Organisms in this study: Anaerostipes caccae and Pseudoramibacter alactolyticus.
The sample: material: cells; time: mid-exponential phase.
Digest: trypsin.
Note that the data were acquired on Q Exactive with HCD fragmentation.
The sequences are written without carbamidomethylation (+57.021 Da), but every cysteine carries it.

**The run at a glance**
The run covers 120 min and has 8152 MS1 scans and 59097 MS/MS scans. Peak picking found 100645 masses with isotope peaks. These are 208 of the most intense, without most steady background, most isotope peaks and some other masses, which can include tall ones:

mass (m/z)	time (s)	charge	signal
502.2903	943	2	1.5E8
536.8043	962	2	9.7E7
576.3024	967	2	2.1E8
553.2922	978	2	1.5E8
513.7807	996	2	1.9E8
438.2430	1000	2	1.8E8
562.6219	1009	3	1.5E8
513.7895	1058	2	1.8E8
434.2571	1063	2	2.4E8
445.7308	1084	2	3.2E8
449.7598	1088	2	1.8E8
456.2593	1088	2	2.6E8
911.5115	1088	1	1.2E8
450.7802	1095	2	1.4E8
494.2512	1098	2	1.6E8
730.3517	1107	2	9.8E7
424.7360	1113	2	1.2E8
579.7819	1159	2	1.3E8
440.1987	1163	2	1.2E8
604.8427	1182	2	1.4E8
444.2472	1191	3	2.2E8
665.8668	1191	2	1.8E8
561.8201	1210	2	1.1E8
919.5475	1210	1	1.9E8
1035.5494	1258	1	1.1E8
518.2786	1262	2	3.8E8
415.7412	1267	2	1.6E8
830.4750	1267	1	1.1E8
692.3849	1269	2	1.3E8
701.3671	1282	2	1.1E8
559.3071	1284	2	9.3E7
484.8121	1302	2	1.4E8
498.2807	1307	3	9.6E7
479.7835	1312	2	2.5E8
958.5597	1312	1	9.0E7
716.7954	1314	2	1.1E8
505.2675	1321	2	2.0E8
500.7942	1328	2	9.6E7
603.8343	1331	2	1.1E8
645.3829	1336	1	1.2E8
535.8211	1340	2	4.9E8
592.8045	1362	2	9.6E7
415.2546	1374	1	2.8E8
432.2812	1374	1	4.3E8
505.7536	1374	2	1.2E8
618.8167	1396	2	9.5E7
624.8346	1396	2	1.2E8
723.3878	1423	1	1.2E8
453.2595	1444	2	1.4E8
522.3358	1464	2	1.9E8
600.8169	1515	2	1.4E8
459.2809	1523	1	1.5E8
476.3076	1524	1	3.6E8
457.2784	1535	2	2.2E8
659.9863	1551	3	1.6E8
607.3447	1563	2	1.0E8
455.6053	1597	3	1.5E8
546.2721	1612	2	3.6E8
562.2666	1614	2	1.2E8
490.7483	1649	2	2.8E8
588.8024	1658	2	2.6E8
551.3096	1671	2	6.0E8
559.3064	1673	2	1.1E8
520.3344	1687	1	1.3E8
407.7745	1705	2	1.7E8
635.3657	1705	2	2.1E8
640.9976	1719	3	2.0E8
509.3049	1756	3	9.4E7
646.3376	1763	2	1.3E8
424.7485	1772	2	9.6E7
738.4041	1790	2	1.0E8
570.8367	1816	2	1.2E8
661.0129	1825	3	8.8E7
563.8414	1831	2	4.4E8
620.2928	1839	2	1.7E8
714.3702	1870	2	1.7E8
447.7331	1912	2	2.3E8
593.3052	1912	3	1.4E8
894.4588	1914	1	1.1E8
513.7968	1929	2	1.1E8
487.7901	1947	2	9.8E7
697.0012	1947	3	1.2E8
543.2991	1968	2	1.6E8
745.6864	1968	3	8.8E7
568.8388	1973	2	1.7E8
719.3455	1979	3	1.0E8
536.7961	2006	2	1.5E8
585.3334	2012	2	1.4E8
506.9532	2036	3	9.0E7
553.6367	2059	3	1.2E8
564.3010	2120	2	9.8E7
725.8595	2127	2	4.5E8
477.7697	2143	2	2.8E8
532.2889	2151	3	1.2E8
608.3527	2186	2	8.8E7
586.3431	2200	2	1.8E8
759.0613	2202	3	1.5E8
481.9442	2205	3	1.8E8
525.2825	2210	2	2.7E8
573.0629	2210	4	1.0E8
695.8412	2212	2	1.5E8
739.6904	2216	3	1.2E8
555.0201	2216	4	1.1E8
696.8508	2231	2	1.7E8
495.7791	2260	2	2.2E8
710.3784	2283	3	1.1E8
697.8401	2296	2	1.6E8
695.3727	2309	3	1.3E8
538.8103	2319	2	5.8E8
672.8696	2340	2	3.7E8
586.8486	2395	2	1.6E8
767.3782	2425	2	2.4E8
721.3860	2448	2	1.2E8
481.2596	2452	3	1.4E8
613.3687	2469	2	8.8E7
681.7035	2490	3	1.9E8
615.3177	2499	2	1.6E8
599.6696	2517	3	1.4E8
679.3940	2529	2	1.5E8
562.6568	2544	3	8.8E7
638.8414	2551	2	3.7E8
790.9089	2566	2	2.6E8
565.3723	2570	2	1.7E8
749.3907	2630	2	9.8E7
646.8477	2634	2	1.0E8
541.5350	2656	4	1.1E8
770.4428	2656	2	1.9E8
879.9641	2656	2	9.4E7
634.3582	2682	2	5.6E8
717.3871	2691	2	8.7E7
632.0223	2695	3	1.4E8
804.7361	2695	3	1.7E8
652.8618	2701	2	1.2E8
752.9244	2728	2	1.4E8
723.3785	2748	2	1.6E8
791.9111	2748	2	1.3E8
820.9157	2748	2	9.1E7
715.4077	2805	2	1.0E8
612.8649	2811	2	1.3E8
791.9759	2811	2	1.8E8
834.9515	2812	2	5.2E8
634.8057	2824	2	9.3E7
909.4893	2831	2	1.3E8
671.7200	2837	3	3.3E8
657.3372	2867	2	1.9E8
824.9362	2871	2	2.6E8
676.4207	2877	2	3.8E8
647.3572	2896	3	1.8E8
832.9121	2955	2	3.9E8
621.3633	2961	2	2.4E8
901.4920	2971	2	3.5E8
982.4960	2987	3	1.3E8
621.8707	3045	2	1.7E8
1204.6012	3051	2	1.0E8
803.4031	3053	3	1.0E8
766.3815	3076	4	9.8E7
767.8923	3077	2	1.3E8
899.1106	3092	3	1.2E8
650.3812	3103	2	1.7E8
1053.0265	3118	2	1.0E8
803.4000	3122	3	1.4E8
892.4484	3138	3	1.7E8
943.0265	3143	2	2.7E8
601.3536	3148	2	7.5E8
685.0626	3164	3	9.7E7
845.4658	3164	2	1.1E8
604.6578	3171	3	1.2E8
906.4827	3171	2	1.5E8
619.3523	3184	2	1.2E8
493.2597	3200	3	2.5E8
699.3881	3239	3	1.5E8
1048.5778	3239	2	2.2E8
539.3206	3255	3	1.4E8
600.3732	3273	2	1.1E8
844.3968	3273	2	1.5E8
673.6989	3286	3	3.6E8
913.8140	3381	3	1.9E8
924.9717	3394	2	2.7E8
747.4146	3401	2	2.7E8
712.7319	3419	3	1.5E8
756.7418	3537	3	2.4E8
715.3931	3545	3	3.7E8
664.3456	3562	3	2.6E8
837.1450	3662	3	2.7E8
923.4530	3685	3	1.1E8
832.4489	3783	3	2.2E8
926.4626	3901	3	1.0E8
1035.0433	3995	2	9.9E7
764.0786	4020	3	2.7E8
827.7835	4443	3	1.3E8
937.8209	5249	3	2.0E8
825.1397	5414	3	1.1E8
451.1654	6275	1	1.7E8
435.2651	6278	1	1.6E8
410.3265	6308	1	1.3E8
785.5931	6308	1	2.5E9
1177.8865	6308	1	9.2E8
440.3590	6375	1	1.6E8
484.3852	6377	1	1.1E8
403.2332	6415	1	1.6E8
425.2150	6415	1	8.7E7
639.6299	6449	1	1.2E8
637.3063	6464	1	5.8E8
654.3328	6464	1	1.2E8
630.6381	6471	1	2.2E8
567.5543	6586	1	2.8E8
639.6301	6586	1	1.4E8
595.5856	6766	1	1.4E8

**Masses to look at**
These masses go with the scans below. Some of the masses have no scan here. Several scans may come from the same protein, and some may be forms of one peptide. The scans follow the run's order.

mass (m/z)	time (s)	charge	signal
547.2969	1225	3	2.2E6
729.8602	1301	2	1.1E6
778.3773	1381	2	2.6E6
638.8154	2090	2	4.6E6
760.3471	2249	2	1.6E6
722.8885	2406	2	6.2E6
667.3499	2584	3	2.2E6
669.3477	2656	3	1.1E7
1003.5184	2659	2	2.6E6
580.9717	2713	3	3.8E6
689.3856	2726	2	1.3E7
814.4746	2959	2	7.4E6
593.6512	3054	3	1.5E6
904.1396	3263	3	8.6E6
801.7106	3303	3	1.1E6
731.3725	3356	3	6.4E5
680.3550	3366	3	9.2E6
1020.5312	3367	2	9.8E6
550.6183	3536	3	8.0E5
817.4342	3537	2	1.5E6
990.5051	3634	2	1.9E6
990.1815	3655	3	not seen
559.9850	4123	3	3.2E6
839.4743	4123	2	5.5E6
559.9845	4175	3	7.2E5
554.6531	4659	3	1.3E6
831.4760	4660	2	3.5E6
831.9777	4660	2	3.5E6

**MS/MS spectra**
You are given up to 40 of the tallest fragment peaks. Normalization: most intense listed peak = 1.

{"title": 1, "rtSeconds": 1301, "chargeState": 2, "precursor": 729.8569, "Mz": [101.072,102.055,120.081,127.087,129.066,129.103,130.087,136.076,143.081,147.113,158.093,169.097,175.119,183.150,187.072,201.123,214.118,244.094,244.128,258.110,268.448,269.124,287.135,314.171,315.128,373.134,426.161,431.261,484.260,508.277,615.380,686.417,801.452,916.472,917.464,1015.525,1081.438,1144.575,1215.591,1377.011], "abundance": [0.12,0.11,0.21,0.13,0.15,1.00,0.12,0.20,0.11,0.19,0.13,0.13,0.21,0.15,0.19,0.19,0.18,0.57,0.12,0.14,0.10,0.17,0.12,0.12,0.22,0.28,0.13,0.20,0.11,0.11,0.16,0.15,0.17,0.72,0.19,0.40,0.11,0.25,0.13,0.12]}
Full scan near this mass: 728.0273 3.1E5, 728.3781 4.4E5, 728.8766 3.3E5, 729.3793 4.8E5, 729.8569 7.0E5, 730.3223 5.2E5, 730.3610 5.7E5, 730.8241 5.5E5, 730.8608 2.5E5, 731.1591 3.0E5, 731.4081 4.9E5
Suggested sequence: AN[Deamidated]GAEVDDAAIQGVK
Chance of being right: 98%
Also possible: none in contention
Ions assigned: Imm-Q (101.072), Imm-E (102.055), internal GA (129.066), y1-H2O (129.103), y1-NH3 (130.087), internal AA (143.081), y1 (147.113), b2 (187.072), b3 (244.094), internal GAE (258.110), a4 (287.135), b4 (315.128), internal N[Deamidated]GAE (373.134), b5-H2O (426.161), y4 (431.261), y10 2+ (508.277), y6 (615.380), y7 (686.417), y8 (801.452), y9 (916.472), y10 (1015.525), y11 (1144.575)

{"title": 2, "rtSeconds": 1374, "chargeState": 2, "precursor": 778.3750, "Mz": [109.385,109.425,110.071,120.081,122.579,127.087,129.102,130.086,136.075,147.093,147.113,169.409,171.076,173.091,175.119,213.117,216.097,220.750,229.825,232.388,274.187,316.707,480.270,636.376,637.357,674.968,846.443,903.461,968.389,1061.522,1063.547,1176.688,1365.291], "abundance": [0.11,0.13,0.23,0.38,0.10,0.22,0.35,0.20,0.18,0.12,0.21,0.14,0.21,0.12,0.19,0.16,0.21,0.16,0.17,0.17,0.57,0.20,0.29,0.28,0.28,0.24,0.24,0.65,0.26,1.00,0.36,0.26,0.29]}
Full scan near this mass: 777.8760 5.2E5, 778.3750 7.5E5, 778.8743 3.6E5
Suggested sequence: TSTGFGTGGATVEDVR picked at isotope +1
Chance of being right: 90%
Also possible: none in contention
Ions assigned: Imm-F (120.081), b2-H2O (171.076), y1 (175.119), internal GTG (216.097), y2 (274.187), y8 (846.443), y9 (903.461), y11 (1061.522)

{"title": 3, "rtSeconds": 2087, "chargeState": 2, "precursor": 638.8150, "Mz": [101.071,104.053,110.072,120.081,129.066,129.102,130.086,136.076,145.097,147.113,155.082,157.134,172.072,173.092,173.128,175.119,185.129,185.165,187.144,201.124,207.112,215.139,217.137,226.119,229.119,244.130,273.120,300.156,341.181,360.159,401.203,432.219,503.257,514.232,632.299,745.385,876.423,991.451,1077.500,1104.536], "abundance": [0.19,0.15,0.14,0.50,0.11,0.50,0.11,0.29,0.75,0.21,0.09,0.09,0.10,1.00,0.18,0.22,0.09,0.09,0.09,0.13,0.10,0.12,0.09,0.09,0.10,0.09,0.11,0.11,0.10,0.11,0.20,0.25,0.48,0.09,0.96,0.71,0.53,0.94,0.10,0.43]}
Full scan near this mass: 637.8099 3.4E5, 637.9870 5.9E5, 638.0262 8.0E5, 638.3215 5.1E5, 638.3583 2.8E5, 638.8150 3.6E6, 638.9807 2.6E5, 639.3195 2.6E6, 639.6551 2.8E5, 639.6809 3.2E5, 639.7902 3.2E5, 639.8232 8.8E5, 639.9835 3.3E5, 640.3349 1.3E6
Suggested sequence: TALDMIEAGAER
Chance of being right: 99%
Also possible: none in contention
Ions assigned: internal AG-CO (101.071), Imm-M (104.053), internal AG (129.066), a2 (145.097), b2-H2O (155.082), internal AL-CO (157.134), b2 (173.092), y1 (175.119), internal AL (185.129), internal LD-CO (201.124), internal LD (229.119), internal ALD (300.156), internal LDM (360.159), b4 (401.203), y4 (432.219), y5 (503.257), b5-H2O (514.232), y6 (632.299), y7 (745.385), y8 (876.423), y9 (991.451), y10 (1104.536)

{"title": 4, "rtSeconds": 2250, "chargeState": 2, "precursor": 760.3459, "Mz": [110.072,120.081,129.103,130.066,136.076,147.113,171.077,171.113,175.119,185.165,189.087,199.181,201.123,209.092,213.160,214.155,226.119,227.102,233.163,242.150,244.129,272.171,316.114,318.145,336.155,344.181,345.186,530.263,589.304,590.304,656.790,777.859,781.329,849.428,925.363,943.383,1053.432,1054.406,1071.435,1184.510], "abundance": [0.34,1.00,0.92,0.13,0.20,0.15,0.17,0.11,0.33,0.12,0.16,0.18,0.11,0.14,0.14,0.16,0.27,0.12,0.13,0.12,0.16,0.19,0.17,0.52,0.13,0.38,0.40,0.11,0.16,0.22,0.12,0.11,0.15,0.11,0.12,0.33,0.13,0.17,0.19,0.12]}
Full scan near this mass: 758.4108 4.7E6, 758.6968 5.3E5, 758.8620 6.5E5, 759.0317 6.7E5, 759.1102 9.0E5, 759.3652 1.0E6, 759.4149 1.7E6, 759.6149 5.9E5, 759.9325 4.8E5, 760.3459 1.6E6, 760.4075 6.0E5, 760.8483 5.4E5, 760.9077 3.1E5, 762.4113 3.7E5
Suggested sequence: STFLQGSW[Dioxidation]NYER
Chance of being right: 35%
Also possible: none in contention
Ions assigned: Imm-F (120.081), Imm-Y (136.076), b2-H2O (171.077), y1 (175.119), b2 (189.087), internal LQ-CO (214.155), internal LQ (242.150), b3-H2O (318.145), b3 (336.155), y5-H2O (781.329), y7-H2O (925.363), y7 (943.383), y8-H2O (1053.432), y8-NH3 (1054.406), y8 (1071.435), y9 (1184.510)

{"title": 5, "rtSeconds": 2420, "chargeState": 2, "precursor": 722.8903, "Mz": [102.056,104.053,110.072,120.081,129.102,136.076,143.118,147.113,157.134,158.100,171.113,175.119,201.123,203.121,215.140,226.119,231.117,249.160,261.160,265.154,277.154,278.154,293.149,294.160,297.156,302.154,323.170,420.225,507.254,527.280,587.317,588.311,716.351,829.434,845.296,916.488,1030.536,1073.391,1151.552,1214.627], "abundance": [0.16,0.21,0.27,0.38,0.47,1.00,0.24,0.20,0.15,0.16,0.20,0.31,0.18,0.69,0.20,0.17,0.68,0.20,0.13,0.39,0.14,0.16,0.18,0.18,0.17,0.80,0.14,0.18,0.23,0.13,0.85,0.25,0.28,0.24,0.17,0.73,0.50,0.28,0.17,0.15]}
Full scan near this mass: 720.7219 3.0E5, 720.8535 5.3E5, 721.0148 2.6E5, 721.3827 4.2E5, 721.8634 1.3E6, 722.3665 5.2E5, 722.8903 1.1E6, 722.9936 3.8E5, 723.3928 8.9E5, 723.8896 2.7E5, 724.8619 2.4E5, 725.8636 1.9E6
Suggested sequence: MVAINPAQISLCK
Chance of being right: 99%
Also possible: none in contention
Ions assigned: Imm-M (104.053), y1-H2O (129.102), y1 (147.113), a2 (203.121), b2 (231.117), internal PAQ (297.156), b3 (302.154), y3 (420.225), y4 (507.254), y8 (916.488), y9 (1030.536)

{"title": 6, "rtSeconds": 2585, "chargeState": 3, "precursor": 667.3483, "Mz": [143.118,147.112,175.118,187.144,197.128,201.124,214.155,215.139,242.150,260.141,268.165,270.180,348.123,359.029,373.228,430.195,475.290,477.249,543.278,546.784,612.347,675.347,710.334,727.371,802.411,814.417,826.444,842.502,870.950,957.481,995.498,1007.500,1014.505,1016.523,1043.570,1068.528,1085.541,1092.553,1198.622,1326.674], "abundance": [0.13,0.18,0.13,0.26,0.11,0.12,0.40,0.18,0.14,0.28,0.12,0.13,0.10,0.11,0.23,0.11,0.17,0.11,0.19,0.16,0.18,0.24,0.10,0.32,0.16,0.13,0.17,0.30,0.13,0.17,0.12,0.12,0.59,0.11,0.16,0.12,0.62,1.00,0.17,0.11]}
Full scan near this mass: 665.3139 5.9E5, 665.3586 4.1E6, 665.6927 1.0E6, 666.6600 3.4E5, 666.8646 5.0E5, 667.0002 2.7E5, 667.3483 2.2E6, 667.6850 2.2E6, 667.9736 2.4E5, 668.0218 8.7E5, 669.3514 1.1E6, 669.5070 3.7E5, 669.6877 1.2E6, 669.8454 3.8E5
Suggested sequence: MKITAEQLAGMVDHTNLK
Chance of being right: 99%
Also possible: none in contention
Ions assigned: y1 (147.112), internal IT-CO (187.144), internal IT-H2O (197.128), internal QL-CO (214.155), internal IT (215.139), internal QL (242.150), b2 (260.141), b3 (373.228), internal TAEQ (430.195), y4 (475.290), y10 2+ (543.278), y5 (612.347), y6-NH3 (710.334), y6 (727.371), b7 (802.411), y15 2+ (814.417), y7 (826.444), y16 2+ (870.950), y8 (957.481), y9 (1014.505), b10 (1043.570), y10-NH3 (1068.528), y10 (1085.541), y11 (1198.622), y12 (1326.674)

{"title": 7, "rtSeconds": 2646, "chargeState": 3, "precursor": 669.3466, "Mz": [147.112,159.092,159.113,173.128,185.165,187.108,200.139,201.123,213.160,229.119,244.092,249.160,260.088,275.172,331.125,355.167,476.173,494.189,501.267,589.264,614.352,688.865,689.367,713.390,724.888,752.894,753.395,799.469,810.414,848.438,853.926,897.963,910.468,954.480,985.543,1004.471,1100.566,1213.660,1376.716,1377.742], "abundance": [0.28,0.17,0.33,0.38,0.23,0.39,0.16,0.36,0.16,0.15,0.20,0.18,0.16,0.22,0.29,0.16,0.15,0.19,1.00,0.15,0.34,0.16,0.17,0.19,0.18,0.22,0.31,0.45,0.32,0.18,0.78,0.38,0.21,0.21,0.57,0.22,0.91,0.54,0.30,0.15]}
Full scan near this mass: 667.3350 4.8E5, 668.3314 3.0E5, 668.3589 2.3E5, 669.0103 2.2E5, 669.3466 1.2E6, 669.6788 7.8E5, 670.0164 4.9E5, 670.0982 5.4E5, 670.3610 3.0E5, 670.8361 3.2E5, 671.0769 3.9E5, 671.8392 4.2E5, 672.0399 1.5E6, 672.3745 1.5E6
Suggested sequence: VSLSDGAYIDWGKLPEGAK
Chance of being right: 99%
Also possible: none in contention
Ions assigned: y1 (147.112), Imm-W (159.092), a2 (159.113), b2 (187.108), y2-H2O (200.139), y2-NH3 (201.123), internal ID (229.119), internal DGA (244.092), internal SDG (260.088), y3 (275.172), internal SDGA (331.125), y5 (501.267), y6 (614.352), y12 2+ (688.865), y12 2+ M+1 (689.367), y14 2+ (752.894), b14 2+ (753.395), y8 (799.469), y15 2+ (810.414), y16 2+ (853.926), y17 2+ (910.468), y9 (985.543), y10 (1100.566), y11 (1213.660), y12 (1376.716)

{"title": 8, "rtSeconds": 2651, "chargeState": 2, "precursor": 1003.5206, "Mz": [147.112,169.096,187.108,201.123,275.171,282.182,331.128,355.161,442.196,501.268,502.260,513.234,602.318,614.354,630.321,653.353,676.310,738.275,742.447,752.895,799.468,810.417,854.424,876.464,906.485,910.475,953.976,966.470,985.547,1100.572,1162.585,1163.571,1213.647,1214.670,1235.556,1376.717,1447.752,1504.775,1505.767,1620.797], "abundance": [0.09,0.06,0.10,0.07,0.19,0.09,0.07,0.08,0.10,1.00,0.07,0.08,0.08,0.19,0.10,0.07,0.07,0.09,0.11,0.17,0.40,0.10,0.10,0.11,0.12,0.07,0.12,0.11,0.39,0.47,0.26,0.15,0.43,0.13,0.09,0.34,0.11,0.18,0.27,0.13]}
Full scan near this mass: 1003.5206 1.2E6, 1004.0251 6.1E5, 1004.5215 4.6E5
Same neutral mass as scan 7, in a different charge state and at about the same time. Recurring here: that scan's y8, y9, y10, y11, y12, y14 2+, y15 2+ and y17 2+.
Suggested sequence: VSLSDGAYIDWGKLPEGAK
Chance of being right: 99%
Also possible: none in contention
Ions assigned: y1 (147.112), b2-H2O (169.096), b2 (187.108), y2-NH3 (201.123), y3 (275.171), b3-H2O (282.182), internal SDGA (331.128), internal PEGA (355.161), y5 (501.268), b5 (502.260), a7 (602.318), y6 (614.354), b7 (630.321), y7 (742.447), y14 2+ (752.895), y8 (799.468), y15 2+ (810.417), y17 2+ (910.475), y18 2+ (953.976), y9 (985.547), y10 (1100.572), y11 (1213.647), y12 (1376.717), y13 (1447.752), y14 (1504.775), b14 (1505.767)

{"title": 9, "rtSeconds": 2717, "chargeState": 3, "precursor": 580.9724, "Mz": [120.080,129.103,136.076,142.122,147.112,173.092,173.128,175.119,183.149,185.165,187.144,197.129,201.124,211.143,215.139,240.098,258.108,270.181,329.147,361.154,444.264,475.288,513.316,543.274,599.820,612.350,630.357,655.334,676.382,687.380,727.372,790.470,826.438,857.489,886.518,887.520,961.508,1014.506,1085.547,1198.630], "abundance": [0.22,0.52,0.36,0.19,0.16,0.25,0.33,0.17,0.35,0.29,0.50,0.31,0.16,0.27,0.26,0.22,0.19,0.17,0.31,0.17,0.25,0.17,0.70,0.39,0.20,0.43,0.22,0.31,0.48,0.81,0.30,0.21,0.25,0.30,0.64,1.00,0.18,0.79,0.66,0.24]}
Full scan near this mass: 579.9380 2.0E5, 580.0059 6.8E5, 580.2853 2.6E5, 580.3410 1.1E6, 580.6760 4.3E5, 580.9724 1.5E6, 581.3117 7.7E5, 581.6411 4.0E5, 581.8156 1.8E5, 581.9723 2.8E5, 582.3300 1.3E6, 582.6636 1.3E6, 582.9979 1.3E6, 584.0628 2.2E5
Against scan 6, the neutral mass is about 259.13 Da lighter. Shared peaks include that scan's y1, y4, y5, y6, y7, y9, y10 and y11. Moved by the same mass: scan 6's b7 to 543.274 (b5 here).
Suggested sequence: ITAEQLAGMVDHTNLK
Chance of being right: 99%
Also possible: none in contention
Ions assigned: y1-H2O (129.103), y1 (147.112), a2 (187.144), b2-H2O (197.129), b2 (215.139), internal AEQ (329.147), y4 (475.288), b5 (543.274), y11 2+ (599.820), y5 (612.350), y12-NH3 2+ (655.334), y6 (727.372), y7 (826.438), y9 (1014.506), y10 (1085.547), y11 (1198.630)
Apparently also in the isolation window: VLGVAGGVGAAPLYPQLR [z=3] - y1 (175.119), b3 (270.181), y4 (513.316), y5 (676.382), y7 (886.518)

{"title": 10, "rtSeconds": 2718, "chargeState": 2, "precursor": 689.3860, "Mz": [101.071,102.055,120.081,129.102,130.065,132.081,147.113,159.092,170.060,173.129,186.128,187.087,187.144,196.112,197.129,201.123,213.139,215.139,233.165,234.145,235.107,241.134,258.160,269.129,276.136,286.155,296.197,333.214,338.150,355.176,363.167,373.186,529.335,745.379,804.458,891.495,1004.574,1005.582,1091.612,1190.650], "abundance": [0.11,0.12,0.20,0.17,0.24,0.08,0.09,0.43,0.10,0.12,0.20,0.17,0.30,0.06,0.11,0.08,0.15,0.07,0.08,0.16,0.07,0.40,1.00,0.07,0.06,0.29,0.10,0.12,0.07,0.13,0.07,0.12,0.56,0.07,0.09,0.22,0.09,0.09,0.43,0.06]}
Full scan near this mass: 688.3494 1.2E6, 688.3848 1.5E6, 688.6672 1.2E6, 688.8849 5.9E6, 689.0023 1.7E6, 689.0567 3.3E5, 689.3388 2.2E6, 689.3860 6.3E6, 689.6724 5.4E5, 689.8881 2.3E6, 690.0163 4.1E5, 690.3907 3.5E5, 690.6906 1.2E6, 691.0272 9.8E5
Suggested sequence: WVSISFQPVVSK picked at isotope +1
Chance of being right: 99%
Also possible: none in contention
Ions assigned: Imm-Q (101.071), Imm-F (120.081), y1-H2O (129.102), y1 (147.113), Imm-W (159.092), internal SI-CO (173.129), internal PV (197.129), internal SI (201.123), y2 (234.145), internal SF (235.107), a2 (258.160), internal FQ (276.136), b2 (286.155), internal PVV (296.197), y3 (333.214), b3-H2O (355.176), internal SFQ (363.167), b3 (373.186), y5 (529.335), y7 (804.458), y8 (891.495), y9 (1004.574), y9 M+1 (1005.582), y10 (1091.612)

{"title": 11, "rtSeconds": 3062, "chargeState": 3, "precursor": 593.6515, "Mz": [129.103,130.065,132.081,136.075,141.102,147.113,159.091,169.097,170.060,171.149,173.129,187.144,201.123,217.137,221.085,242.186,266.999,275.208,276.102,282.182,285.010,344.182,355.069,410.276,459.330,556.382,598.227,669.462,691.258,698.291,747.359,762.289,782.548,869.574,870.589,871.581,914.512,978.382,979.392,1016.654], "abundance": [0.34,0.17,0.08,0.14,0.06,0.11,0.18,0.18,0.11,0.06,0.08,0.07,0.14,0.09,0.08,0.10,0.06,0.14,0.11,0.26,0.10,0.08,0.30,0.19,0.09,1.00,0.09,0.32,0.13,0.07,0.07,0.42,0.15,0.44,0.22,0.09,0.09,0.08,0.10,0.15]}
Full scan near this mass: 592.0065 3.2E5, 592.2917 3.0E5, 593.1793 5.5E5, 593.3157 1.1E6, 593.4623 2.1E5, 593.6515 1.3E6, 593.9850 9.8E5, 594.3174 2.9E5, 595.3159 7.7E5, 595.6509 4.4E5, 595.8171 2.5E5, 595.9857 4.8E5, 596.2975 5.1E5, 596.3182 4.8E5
Suggested sequence: M[Oxidation]QN[Deamidated]GGWAFSIIPAIKK picked at isotope +1
Chance of being right: 90%
Also possible: none in contention
Ions assigned: y1-H2O (129.103), internal PA-CO (141.102), y1 (147.113), Imm-W (159.091), internal PA (169.097), internal SI-CO (173.129), internal SI (201.123), internal IK (242.186), y2 (275.208), b2 (276.102), internal IPA (282.182), internal PAIK (410.276), y4 (459.330), y5 (556.382), y6 (669.462), b6 (691.258), b7-CH4SO (698.291), b7 (762.289), y7 (782.548), y8 (869.574), b9-H2O (978.382), b9-H2O M+1 (979.392), y9 (1016.654)

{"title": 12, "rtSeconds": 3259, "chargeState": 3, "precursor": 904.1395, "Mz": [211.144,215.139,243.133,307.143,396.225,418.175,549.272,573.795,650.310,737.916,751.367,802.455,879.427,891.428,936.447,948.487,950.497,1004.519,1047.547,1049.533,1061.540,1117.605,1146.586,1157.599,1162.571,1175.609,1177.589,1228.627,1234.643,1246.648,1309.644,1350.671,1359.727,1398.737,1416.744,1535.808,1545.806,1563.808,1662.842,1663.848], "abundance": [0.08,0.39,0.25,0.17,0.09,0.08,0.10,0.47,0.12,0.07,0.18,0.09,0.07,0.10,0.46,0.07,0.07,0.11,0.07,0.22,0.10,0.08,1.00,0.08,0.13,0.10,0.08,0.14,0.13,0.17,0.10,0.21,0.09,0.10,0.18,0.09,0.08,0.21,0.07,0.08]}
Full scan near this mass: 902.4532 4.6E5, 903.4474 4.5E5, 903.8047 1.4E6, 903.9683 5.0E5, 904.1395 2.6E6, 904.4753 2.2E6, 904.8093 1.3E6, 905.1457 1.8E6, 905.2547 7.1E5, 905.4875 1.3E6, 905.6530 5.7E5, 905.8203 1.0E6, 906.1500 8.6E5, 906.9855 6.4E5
Suggested sequence: ELLDGSPVHVGAAIGFPLGQTTLECK picked at isotope +1
Chance of being right: 99%
Also possible: none in contention
Ions assigned: internal PL (211.144), a2 (215.139), b2 (243.133), y2 (307.143), internal PLGQ (396.225), y3-H2O (418.175), y4 (549.272), y10 2+ (573.795), y5 (650.310), y6 (751.367), y7 (879.427), y8 (936.447), b9 (948.487), b10 (1047.547), y9 (1049.533), y10 (1146.586), b12-H2O (1157.599), b12 (1175.609), y23 2+ (1177.589), b13-H2O (1228.627), b13 (1246.648), y12 (1350.671), b14 (1359.727), b15-H2O (1398.737), b15 (1416.744), b16-H2O (1545.806), b16 (1563.808), y16 (1662.842), y16 M+1 (1663.848)

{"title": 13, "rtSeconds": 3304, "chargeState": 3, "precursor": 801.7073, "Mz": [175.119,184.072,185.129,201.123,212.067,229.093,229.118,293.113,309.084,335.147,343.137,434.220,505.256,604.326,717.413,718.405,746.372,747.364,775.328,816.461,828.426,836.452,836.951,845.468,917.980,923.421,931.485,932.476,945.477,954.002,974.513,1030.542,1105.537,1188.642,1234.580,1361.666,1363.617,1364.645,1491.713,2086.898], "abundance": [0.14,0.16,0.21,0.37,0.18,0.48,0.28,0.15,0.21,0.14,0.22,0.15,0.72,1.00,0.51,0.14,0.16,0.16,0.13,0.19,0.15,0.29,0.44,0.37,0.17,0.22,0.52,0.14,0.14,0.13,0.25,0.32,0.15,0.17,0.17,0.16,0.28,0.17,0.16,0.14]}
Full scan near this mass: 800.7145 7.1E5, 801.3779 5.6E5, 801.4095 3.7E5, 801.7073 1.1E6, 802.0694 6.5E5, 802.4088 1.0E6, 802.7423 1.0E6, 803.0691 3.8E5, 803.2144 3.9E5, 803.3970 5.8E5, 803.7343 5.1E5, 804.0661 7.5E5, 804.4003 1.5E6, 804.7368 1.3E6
Suggested sequence: NNNYEYIKEEMEQIVAVCR picked at isotope +1
Chance of being right: 90%
Also possible: NNN[Deamidated]YEYIKEEMEQIVAVCR (prob. 10%)
Ions assigned for the first candidate: y1 (175.119), b2-NH3 (212.067), b2 (229.093), internal YE (293.113), y2 (335.147), b3 (343.137), y3 (434.220), y4 (505.256), y5 (604.326), y6 (717.413), y12 2+ (746.372), y7-NH3 (828.426), y7 (845.468), y8 (974.513), y9 (1105.537), y10 (1234.580), y11 (1363.617), y12 (1491.713)

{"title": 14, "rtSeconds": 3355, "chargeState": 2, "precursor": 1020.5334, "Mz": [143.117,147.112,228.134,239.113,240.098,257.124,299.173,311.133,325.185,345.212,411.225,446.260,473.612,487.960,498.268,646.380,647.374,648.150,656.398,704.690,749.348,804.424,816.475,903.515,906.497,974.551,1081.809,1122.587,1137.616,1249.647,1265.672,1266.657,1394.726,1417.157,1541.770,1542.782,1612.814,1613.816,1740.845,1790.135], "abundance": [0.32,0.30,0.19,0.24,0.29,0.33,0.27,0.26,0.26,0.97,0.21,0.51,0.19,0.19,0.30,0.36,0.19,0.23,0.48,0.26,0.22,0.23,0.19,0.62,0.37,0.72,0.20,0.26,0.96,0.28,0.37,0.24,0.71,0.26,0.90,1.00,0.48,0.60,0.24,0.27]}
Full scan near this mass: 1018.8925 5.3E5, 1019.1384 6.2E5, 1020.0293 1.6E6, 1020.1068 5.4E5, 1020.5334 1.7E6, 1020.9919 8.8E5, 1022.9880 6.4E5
Suggested sequence: GIQQAFEQYASGLSLTPTK picked at isotope +1
Chance of being right: 99%
Also possible: none in contention
Ions assigned: a2 (143.117), y1 (147.112), internal QQ (257.124), b3 (299.173), y3 (345.212), y4 (446.260), b5 (498.268), y6 (646.380), y8 (816.475), y9 (903.515), y10 (974.551), y11 (1137.616), y12 (1265.672), y13 (1394.726), y14 (1541.770), y14 M+1 (1542.782), y15 (1612.814), y15 M+1 (1613.816)

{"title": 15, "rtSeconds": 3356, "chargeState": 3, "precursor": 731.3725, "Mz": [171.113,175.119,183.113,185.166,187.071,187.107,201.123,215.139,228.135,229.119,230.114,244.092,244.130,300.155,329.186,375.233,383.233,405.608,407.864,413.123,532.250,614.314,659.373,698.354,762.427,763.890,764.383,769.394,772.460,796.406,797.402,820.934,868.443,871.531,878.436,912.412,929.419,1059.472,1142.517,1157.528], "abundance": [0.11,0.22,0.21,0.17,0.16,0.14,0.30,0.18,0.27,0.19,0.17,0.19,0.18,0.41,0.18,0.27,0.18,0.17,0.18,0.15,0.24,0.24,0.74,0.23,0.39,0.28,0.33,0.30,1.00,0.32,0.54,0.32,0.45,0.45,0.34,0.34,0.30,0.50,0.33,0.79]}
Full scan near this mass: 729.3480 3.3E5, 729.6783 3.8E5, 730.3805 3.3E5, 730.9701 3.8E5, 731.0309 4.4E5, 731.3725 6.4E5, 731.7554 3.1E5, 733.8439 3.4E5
Suggested sequence: DAIEKGADEIDYVINVAEVK picked at isotope +1
Chance of being right: 90%
Also possible: none in contention
Ions assigned: b2 (187.071), internal GAD (244.092), b3 (300.155), b6 (614.314), y6 (659.373), y7 (772.460), y8 (871.531), b9 (929.419), b11 (1157.528)

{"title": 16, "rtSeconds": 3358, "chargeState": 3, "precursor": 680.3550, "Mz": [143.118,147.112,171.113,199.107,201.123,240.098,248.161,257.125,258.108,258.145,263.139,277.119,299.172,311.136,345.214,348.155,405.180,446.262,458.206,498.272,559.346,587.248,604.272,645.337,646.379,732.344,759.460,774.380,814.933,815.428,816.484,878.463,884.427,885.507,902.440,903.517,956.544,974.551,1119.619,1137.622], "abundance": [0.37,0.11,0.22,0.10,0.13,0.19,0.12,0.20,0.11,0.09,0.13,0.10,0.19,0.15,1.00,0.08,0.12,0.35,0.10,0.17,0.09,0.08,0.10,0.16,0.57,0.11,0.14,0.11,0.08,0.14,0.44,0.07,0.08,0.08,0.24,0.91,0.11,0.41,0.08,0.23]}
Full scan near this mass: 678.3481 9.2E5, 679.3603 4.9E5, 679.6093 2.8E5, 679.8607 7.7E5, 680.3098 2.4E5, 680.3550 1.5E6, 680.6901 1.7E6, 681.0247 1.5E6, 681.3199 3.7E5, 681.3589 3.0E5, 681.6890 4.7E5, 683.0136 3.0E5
Suggested sequence: GIQQAFEQYASGLSLTPTK
Chance of being right: 99%
Also possible: none in contention
Ions assigned: a2 (143.118), y1 (147.112), b2 (171.113), internal TP (199.107), internal LS (201.123), internal EQ-H2O (240.098), y2 (248.161), internal QQ (257.125), internal EQ (258.108), internal SGL (258.145), internal FE (277.119), b3 (299.172), y3 (345.214), internal AFE (348.155), internal FEQ (405.180), y4 (446.262), b5 (498.272), y5 (559.346), b6 (645.337), y6 (646.379), y7 (759.460), b7 (774.380), y8 (816.484), b8-H2O (884.427), y9-H2O (885.507), b8 (902.440), y9 (903.517), y10-H2O (956.544), y10 (974.551), y11 (1137.622)

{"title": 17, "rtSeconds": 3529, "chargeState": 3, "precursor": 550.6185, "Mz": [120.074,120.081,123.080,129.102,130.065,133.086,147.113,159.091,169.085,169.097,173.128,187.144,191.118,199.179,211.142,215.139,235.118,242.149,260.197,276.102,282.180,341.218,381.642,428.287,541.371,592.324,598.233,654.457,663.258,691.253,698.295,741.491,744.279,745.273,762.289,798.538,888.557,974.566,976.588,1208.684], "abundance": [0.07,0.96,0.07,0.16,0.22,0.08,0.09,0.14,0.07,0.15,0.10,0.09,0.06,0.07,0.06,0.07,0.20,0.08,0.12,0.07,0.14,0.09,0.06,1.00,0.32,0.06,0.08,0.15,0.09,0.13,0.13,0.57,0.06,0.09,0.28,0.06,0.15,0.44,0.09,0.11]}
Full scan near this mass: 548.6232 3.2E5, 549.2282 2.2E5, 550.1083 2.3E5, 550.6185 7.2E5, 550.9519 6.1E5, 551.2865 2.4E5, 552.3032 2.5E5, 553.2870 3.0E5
Suggested sequence: M[Oxidation]QN[Deamidated]GGWAFSIIPAIK
Chance of being right: 90%
Also possible: none in contention
Ions assigned: Imm-F (120.081), y1-H2O (129.102), y1 (147.113), Imm-W (159.091), internal PA (169.097), internal IP (211.142), y2 (260.197), b2 (276.102), internal IPA (282.180), y4 (428.287), y5 (541.371), y6 (654.457), a6 (663.258), b6 (691.253), b7-CH4SO (698.295), y7 (741.491), b7-H2O (744.279), b7 (762.289), y8 (888.557)

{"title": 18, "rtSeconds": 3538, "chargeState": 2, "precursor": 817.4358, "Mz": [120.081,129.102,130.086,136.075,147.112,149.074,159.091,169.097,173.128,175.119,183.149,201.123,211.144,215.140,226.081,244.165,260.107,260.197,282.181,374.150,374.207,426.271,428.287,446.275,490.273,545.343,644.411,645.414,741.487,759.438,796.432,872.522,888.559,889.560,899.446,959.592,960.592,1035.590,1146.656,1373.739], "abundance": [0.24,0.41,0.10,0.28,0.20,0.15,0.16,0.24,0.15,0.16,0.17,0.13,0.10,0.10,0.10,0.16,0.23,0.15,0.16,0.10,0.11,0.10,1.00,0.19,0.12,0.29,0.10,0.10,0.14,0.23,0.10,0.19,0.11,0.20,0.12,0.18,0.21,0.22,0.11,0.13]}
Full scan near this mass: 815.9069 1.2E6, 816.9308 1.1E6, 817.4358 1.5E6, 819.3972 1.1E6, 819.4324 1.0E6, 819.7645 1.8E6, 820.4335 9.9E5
Suggested sequence: MQNGGWAFSIIPAIK picked at isotope +1
Chance of being right: 99%
Also possible: none in contention
Ions assigned: Imm-F (120.081), y1-H2O (129.102), y1-NH3 (130.086), y1 (147.112), Imm-W (159.091), b2 (260.107), y2 (260.197), internal IPA (282.181), b3 (374.150), y4 (428.287), y7 (741.487), y8 (888.559), y8 M+1 (889.560), y9 (959.592), y9 M+1 (960.592)

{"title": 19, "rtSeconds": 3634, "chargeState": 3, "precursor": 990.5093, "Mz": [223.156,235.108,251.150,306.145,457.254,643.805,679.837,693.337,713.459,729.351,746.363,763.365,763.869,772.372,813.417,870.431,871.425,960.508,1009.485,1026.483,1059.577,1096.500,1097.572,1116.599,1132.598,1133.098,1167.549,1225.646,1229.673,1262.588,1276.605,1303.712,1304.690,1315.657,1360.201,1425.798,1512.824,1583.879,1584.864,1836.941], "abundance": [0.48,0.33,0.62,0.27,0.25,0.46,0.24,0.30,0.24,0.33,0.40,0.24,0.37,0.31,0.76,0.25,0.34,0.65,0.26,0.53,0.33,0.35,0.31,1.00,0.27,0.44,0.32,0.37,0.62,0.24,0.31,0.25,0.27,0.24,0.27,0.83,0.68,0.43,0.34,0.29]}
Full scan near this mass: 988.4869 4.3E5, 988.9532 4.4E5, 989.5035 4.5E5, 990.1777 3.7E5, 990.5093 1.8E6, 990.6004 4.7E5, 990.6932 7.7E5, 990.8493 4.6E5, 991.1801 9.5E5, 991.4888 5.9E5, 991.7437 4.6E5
Suggested sequence: HLEFFNTHPYVASPVIGVTLALEEER picked at isotope +1
Chance of being right: 90%
Also possible: none in contention
Ions assigned: a2 (223.156), b2 (251.150), b10 2+ (643.805), b11 2+ (693.337), y6-NH3 (729.351), y6 (746.363), b13-H2O 2+ (763.365), b13-NH3 2+ (763.869), b13 2+ (772.372), b15 2+ (870.431), b7-H2O (871.425), y8 (960.508), b8 (1026.483), y9 (1059.577), y10 (1116.599), y11 (1229.673), y13 (1425.798), y14 (1512.824), y15 (1583.879)

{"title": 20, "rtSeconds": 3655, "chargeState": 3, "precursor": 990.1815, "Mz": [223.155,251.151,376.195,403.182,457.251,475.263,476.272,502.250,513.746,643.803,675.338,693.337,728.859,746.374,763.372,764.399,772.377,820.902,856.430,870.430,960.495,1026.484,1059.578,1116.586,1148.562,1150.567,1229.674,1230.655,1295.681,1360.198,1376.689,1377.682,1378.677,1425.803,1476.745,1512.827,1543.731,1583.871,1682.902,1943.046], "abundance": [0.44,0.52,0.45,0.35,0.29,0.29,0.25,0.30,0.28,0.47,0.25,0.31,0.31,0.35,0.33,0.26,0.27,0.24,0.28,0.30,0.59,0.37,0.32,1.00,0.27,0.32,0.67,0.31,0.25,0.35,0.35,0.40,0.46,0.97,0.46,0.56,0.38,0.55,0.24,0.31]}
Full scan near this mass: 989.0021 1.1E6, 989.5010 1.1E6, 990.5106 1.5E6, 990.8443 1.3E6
Suggested sequence: HLEFFNTHPYVASPVIGVTLALEEER
Chance of being right: 99%
Also possible: none in contention
Ions assigned: a2 (223.155), b2 (251.151), b8 2+ (513.746), b10 2+ (643.803), y5 (675.338), b11 2+ (693.337), b12 2+ (728.859), y6 (746.374), b13-H2O 2+ (763.372), b13 2+ (772.377), b14 2+ (820.902), b15 2+ (870.430), y8 (960.495), b8 (1026.484), y9 (1059.578), y10 (1116.586), y11 (1229.674), y13 (1425.803), y14 (1512.827), b13 (1543.731), y15 (1583.871), y16 (1682.902), y18 (1943.046)
Apparently also in the isolation window: SVTDVVDIM[Oxidation]DANILVSGGR [z=2] - y4 (376.195), b4 (403.182), y5 (475.263), b5 (502.250), y13 (1376.689)

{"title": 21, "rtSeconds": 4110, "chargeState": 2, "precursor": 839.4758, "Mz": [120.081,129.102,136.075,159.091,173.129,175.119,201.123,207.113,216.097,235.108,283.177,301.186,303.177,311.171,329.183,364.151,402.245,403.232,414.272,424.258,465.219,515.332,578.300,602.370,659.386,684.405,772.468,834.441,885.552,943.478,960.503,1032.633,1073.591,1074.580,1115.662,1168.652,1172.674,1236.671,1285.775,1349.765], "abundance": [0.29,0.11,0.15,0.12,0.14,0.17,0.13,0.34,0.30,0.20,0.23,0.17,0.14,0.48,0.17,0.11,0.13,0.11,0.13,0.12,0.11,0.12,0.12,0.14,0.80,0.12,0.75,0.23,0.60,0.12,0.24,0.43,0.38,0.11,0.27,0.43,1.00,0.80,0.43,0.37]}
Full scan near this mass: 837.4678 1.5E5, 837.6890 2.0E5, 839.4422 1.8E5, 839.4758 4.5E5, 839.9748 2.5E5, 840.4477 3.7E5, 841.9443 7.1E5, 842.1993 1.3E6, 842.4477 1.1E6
Suggested sequence: GASILGM[Oxidation]FILGSLVQR
Chance of being right: 99%
Also possible: none in contention
Ions assigned: Imm-F (120.081), internal SI-CO (173.129), y1 (175.119), internal SI (201.123), b3 (216.097), a4 (301.186), y2 (303.177), b4-H2O (311.171), b4 (329.183), y3 (402.245), b5-H2O (424.258), internal LGM[Oxidation]F (465.219), y4 (515.332), y5 (602.370), y6 (659.386), y7 (772.468), y8 (885.552), y9 (1032.633), y10-CH4SO (1115.662), y11-CH4SO (1172.674), y11 (1236.671), y12 (1349.765)

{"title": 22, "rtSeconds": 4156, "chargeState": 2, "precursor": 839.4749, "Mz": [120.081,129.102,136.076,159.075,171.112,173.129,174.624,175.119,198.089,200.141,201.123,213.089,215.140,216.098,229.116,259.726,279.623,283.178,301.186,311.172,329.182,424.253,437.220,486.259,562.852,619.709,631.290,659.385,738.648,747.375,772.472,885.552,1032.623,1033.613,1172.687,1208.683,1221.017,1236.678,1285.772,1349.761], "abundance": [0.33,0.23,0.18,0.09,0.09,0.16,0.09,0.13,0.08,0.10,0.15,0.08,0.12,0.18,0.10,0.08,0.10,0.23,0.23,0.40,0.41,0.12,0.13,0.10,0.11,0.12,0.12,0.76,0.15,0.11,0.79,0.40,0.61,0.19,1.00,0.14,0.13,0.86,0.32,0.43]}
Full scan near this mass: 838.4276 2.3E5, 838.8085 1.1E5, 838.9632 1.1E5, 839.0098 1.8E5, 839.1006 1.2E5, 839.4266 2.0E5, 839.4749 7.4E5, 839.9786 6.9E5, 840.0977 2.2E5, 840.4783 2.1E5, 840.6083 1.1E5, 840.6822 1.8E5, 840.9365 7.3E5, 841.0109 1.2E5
The same precursor as scan 21. Recurring here: scan 21's b4, y1, y6, y7, y8, y9, y11 and y12.
Suggested sequence: GASILGM[Oxidation]FILGSLVQR
Chance of being right: 99%
Also possible: none in contention
Ions assigned: Imm-F (120.081), internal AS (159.075), internal LG (171.112), internal SI-CO (173.129), y1 (175.119), b3-H2O (198.089), internal SI (201.123), b3 (216.098), a4 (301.186), b4-H2O (311.172), b4 (329.182), b5-H2O (424.253), y6 (659.385), y7 (772.472), y8 (885.552), y9 (1032.623), y11-CH4SO (1172.687), y11 (1236.678), y12-CH4SO (1285.772), y12 (1349.761)

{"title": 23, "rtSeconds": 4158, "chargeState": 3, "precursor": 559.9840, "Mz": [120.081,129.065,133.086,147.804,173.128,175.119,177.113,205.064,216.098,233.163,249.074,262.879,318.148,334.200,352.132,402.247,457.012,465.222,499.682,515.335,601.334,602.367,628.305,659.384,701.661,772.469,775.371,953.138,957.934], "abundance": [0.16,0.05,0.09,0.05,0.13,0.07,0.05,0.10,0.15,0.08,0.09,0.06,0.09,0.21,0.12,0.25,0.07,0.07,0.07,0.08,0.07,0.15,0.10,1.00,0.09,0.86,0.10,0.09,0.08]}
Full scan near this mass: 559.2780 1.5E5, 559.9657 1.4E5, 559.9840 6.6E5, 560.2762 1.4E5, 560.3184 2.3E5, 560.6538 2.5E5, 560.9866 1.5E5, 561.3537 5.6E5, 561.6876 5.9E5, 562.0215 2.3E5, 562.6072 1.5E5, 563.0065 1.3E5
The same neutral mass as scan 22, at another charge and at about the same time. The peaks in common include scan 22's b3, y1, y6 and y7.
Suggested sequence: GASILGM[Oxidation]FILGSLVQR
Chance of being right: 99%
Also possible: none in contention
Ions assigned: Imm-F (120.081), b2 (129.065), y1 (175.119), internal GM[Oxidation] (205.064), b3 (216.098), internal LGM[Oxidation] (318.148), internal GM[Oxidation]F (352.132), y3 (402.247), y4 (515.335), y5 (602.367), y6 (659.384), y7 (772.469)

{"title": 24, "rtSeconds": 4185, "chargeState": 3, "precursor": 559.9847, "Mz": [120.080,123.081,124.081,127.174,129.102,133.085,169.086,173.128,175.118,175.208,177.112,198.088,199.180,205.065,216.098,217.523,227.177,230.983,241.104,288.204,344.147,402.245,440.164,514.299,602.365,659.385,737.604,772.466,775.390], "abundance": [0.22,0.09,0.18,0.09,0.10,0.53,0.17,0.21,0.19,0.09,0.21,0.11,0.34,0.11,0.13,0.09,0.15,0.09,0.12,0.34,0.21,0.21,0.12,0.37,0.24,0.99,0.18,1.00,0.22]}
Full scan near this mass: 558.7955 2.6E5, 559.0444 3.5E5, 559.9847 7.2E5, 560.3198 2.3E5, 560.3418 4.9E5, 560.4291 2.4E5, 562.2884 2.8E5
Same precursor as scan 23 and at about the same time. Shared peaks include scan 23's b3, y1, y3, y5, y6 and y7.
Suggested sequence: GASILGM[Oxidation]FILGSLVQR
Chance of being right: 90%
Also possible: none in contention
Ions assigned: Imm-F (120.080), y1 (175.118), b3-H2O (198.088), internal IL-CO (199.180), internal GM[Oxidation] (205.065), b3 (216.098), internal IL (227.177), y3 (402.245), y5 (602.365), y6 (659.385), y7 (772.466), b8-H2O (775.390)

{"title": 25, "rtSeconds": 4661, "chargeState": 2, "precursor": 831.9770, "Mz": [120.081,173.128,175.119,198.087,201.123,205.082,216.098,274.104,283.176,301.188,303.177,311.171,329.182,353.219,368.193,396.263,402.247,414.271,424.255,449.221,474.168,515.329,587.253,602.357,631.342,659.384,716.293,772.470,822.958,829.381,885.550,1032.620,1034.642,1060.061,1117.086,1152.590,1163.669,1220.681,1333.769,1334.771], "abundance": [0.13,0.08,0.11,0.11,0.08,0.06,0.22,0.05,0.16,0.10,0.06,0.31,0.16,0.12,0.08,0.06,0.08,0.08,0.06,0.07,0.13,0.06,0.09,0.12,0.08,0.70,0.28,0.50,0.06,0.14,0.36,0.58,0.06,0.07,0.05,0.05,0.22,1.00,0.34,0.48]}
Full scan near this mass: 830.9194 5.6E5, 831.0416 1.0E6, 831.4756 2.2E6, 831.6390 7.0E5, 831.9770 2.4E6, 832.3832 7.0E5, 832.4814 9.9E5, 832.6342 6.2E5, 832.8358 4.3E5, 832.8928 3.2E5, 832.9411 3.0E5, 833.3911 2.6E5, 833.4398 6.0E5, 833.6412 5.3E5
Suggested sequence: GASILGMFILGSLVQR picked at isotope +1
Chance of being right: 99%
Also possible: none in contention
Ions assigned: Imm-F (120.081), internal SI-CO (173.128), y1 (175.119), b3-H2O (198.087), internal SI (201.123), b3 (216.098), a4 (301.188), y2 (303.177), b4-H2O (311.171), b4 (329.182), y3 (402.247), b5-H2O (424.255), internal LGMF (449.221), y4 (515.329), y5 (602.357), y6 (659.384), y7 (772.470), prec-NH3 2+ (822.958), y8 (885.550), y9 (1032.620), y10 (1163.669), y11 (1220.681), y12 (1333.769), y12 M+1 (1334.771)

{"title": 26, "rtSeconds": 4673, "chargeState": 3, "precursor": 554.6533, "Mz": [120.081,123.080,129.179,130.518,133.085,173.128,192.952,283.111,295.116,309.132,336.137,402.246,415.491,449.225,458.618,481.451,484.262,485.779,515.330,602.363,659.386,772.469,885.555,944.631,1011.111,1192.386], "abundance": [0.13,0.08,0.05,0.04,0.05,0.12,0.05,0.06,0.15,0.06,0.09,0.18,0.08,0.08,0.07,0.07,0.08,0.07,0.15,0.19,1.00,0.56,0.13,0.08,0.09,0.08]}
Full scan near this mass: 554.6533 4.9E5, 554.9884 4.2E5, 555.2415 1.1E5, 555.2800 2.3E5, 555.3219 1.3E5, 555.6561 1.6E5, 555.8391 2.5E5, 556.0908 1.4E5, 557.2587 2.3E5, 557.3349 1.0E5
Relative to scan 23, the neutral mass is about 15.99 Da lighter. Recurring here: that scan's y3, y4, y5, y6 and y7.
Suggested sequence: GASILGMFILGSLVQR
Chance of being right: 90%
Also possible: none in contention
Ions assigned: Imm-F (120.081), internal GMF (336.137), y3 (402.246), internal LGMF (449.225), y4 (515.330), y5 (602.363), y6 (659.386), y7 (772.469), y8 (885.555)

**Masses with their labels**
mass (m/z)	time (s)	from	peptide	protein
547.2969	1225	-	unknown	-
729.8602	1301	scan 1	AN[Deamidated]GAEVDDAAIQGVK	PTS system, mannose/fructose/sorbose family, IID component (B0MJ15)
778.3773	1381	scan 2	TSTGFGTGGATVEDVR picked at isotope +1	deoC
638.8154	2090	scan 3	TALDMIEAGAER	deoC
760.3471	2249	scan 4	STFLQGSW[Dioxidation]NYER (only a guess)	PTS system, mannose/fructose/sorbose family, IID component (B0MJ15), if the peptide is right
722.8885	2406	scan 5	MVAINPAQISLCK	deoC
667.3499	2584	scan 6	MKITAEQLAGMVDHTNLK	deoC
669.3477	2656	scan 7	VSLSDGAYIDWGKLPEGAK	PTS system, mannose/fructose/sorbose family, IID component (B0MJ15)
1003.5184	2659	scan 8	VSLSDGAYIDWGKLPEGAK	PTS system, mannose/fructose/sorbose family, IID component (B0MJ15)
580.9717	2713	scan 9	ITAEQLAGMVDHTNLK	deoC
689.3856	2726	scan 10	WVSISFQPVVSK picked at isotope +1	PTS system, mannose/fructose/sorbose family, IID component (B0MJ15)
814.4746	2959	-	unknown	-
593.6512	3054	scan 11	M[Oxidation]QN[Deamidated]GGWAFSIIPAIKK picked at isotope +1	PTS system, mannose/fructose/sorbose family, IID component (B0MJ15)
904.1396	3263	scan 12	ELLDGSPVHVGAAIGFPLGQTTLECK picked at isotope +1	deoC
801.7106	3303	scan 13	NNNYEYIKEEMEQIVAVCR picked at isotope +1	deoC
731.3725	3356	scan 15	DAIEKGADEIDYVINVAEVK picked at isotope +1	deoC
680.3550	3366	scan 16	GIQQAFEQYASGLSLTPTK	PTS system, mannose/fructose/sorbose family, IID component (B0MJ15)
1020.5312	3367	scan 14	GIQQAFEQYASGLSLTPTK picked at isotope +1	PTS system, mannose/fructose/sorbose family, IID component (B0MJ15)
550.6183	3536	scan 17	M[Oxidation]QN[Deamidated]GGWAFSIIPAIK	PTS system, mannose/fructose/sorbose family, IID component (B0MJ15)
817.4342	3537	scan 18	MQNGGWAFSIIPAIK picked at isotope +1	PTS system, mannose/fructose/sorbose family, IID component (B0MJ15)
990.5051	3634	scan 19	HLEFFNTHPYVASPVIGVTLALEEER picked at isotope +1	PTS system, mannose/fructose/sorbose family, IID component (B0MJ15)
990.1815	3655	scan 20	HLEFFNTHPYVASPVIGVTLALEEER	PTS system, mannose/fructose/sorbose family, IID component (B0MJ15)
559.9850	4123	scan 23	GASILGM[Oxidation]FILGSLVQR	PTS system, mannose/fructose/sorbose family, IID component (B0MJ15)
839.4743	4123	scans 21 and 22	GASILGM[Oxidation]FILGSLVQR	PTS system, mannose/fructose/sorbose family, IID component (B0MJ15)
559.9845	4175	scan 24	GASILGM[Oxidation]FILGSLVQR	PTS system, mannose/fructose/sorbose family, IID component (B0MJ15)
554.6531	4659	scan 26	GASILGMFILGSLVQR	PTS system, mannose/fructose/sorbose family, IID component (B0MJ15)
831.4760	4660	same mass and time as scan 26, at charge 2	GASILGMFILGSLVQR	PTS system, mannose/fructose/sorbose family, IID component (B0MJ15)
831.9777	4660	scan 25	GASILGMFILGSLVQR picked at isotope +1	PTS system, mannose/fructose/sorbose family, IID component (B0MJ15)

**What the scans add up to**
- Scans 1, 7, 8, 10, 11, 14, 16, 17, 18, 19, 20, 21, 22, 23, 24, 25 and 26: 8 peptides of PTS system, mannose/fructose/sorbose family, IID component (ANACAC_03620, B0MJ15, Anaerostipes caccae). These scans cover residues 31-46, 61-101 and 184-249 of its 303 residues. Scan 4 may belong here too.
- Scans 2, 3, 5, 6, 9, 12, 13 and 15: 8 peptides of Deoxyribose-phosphate aldolase (deoC, B0MAE3, Anaerostipes caccae). These scans cover residues 6-23, 45-83, 89-127, 164-179 and 202-213 of its 228 residues.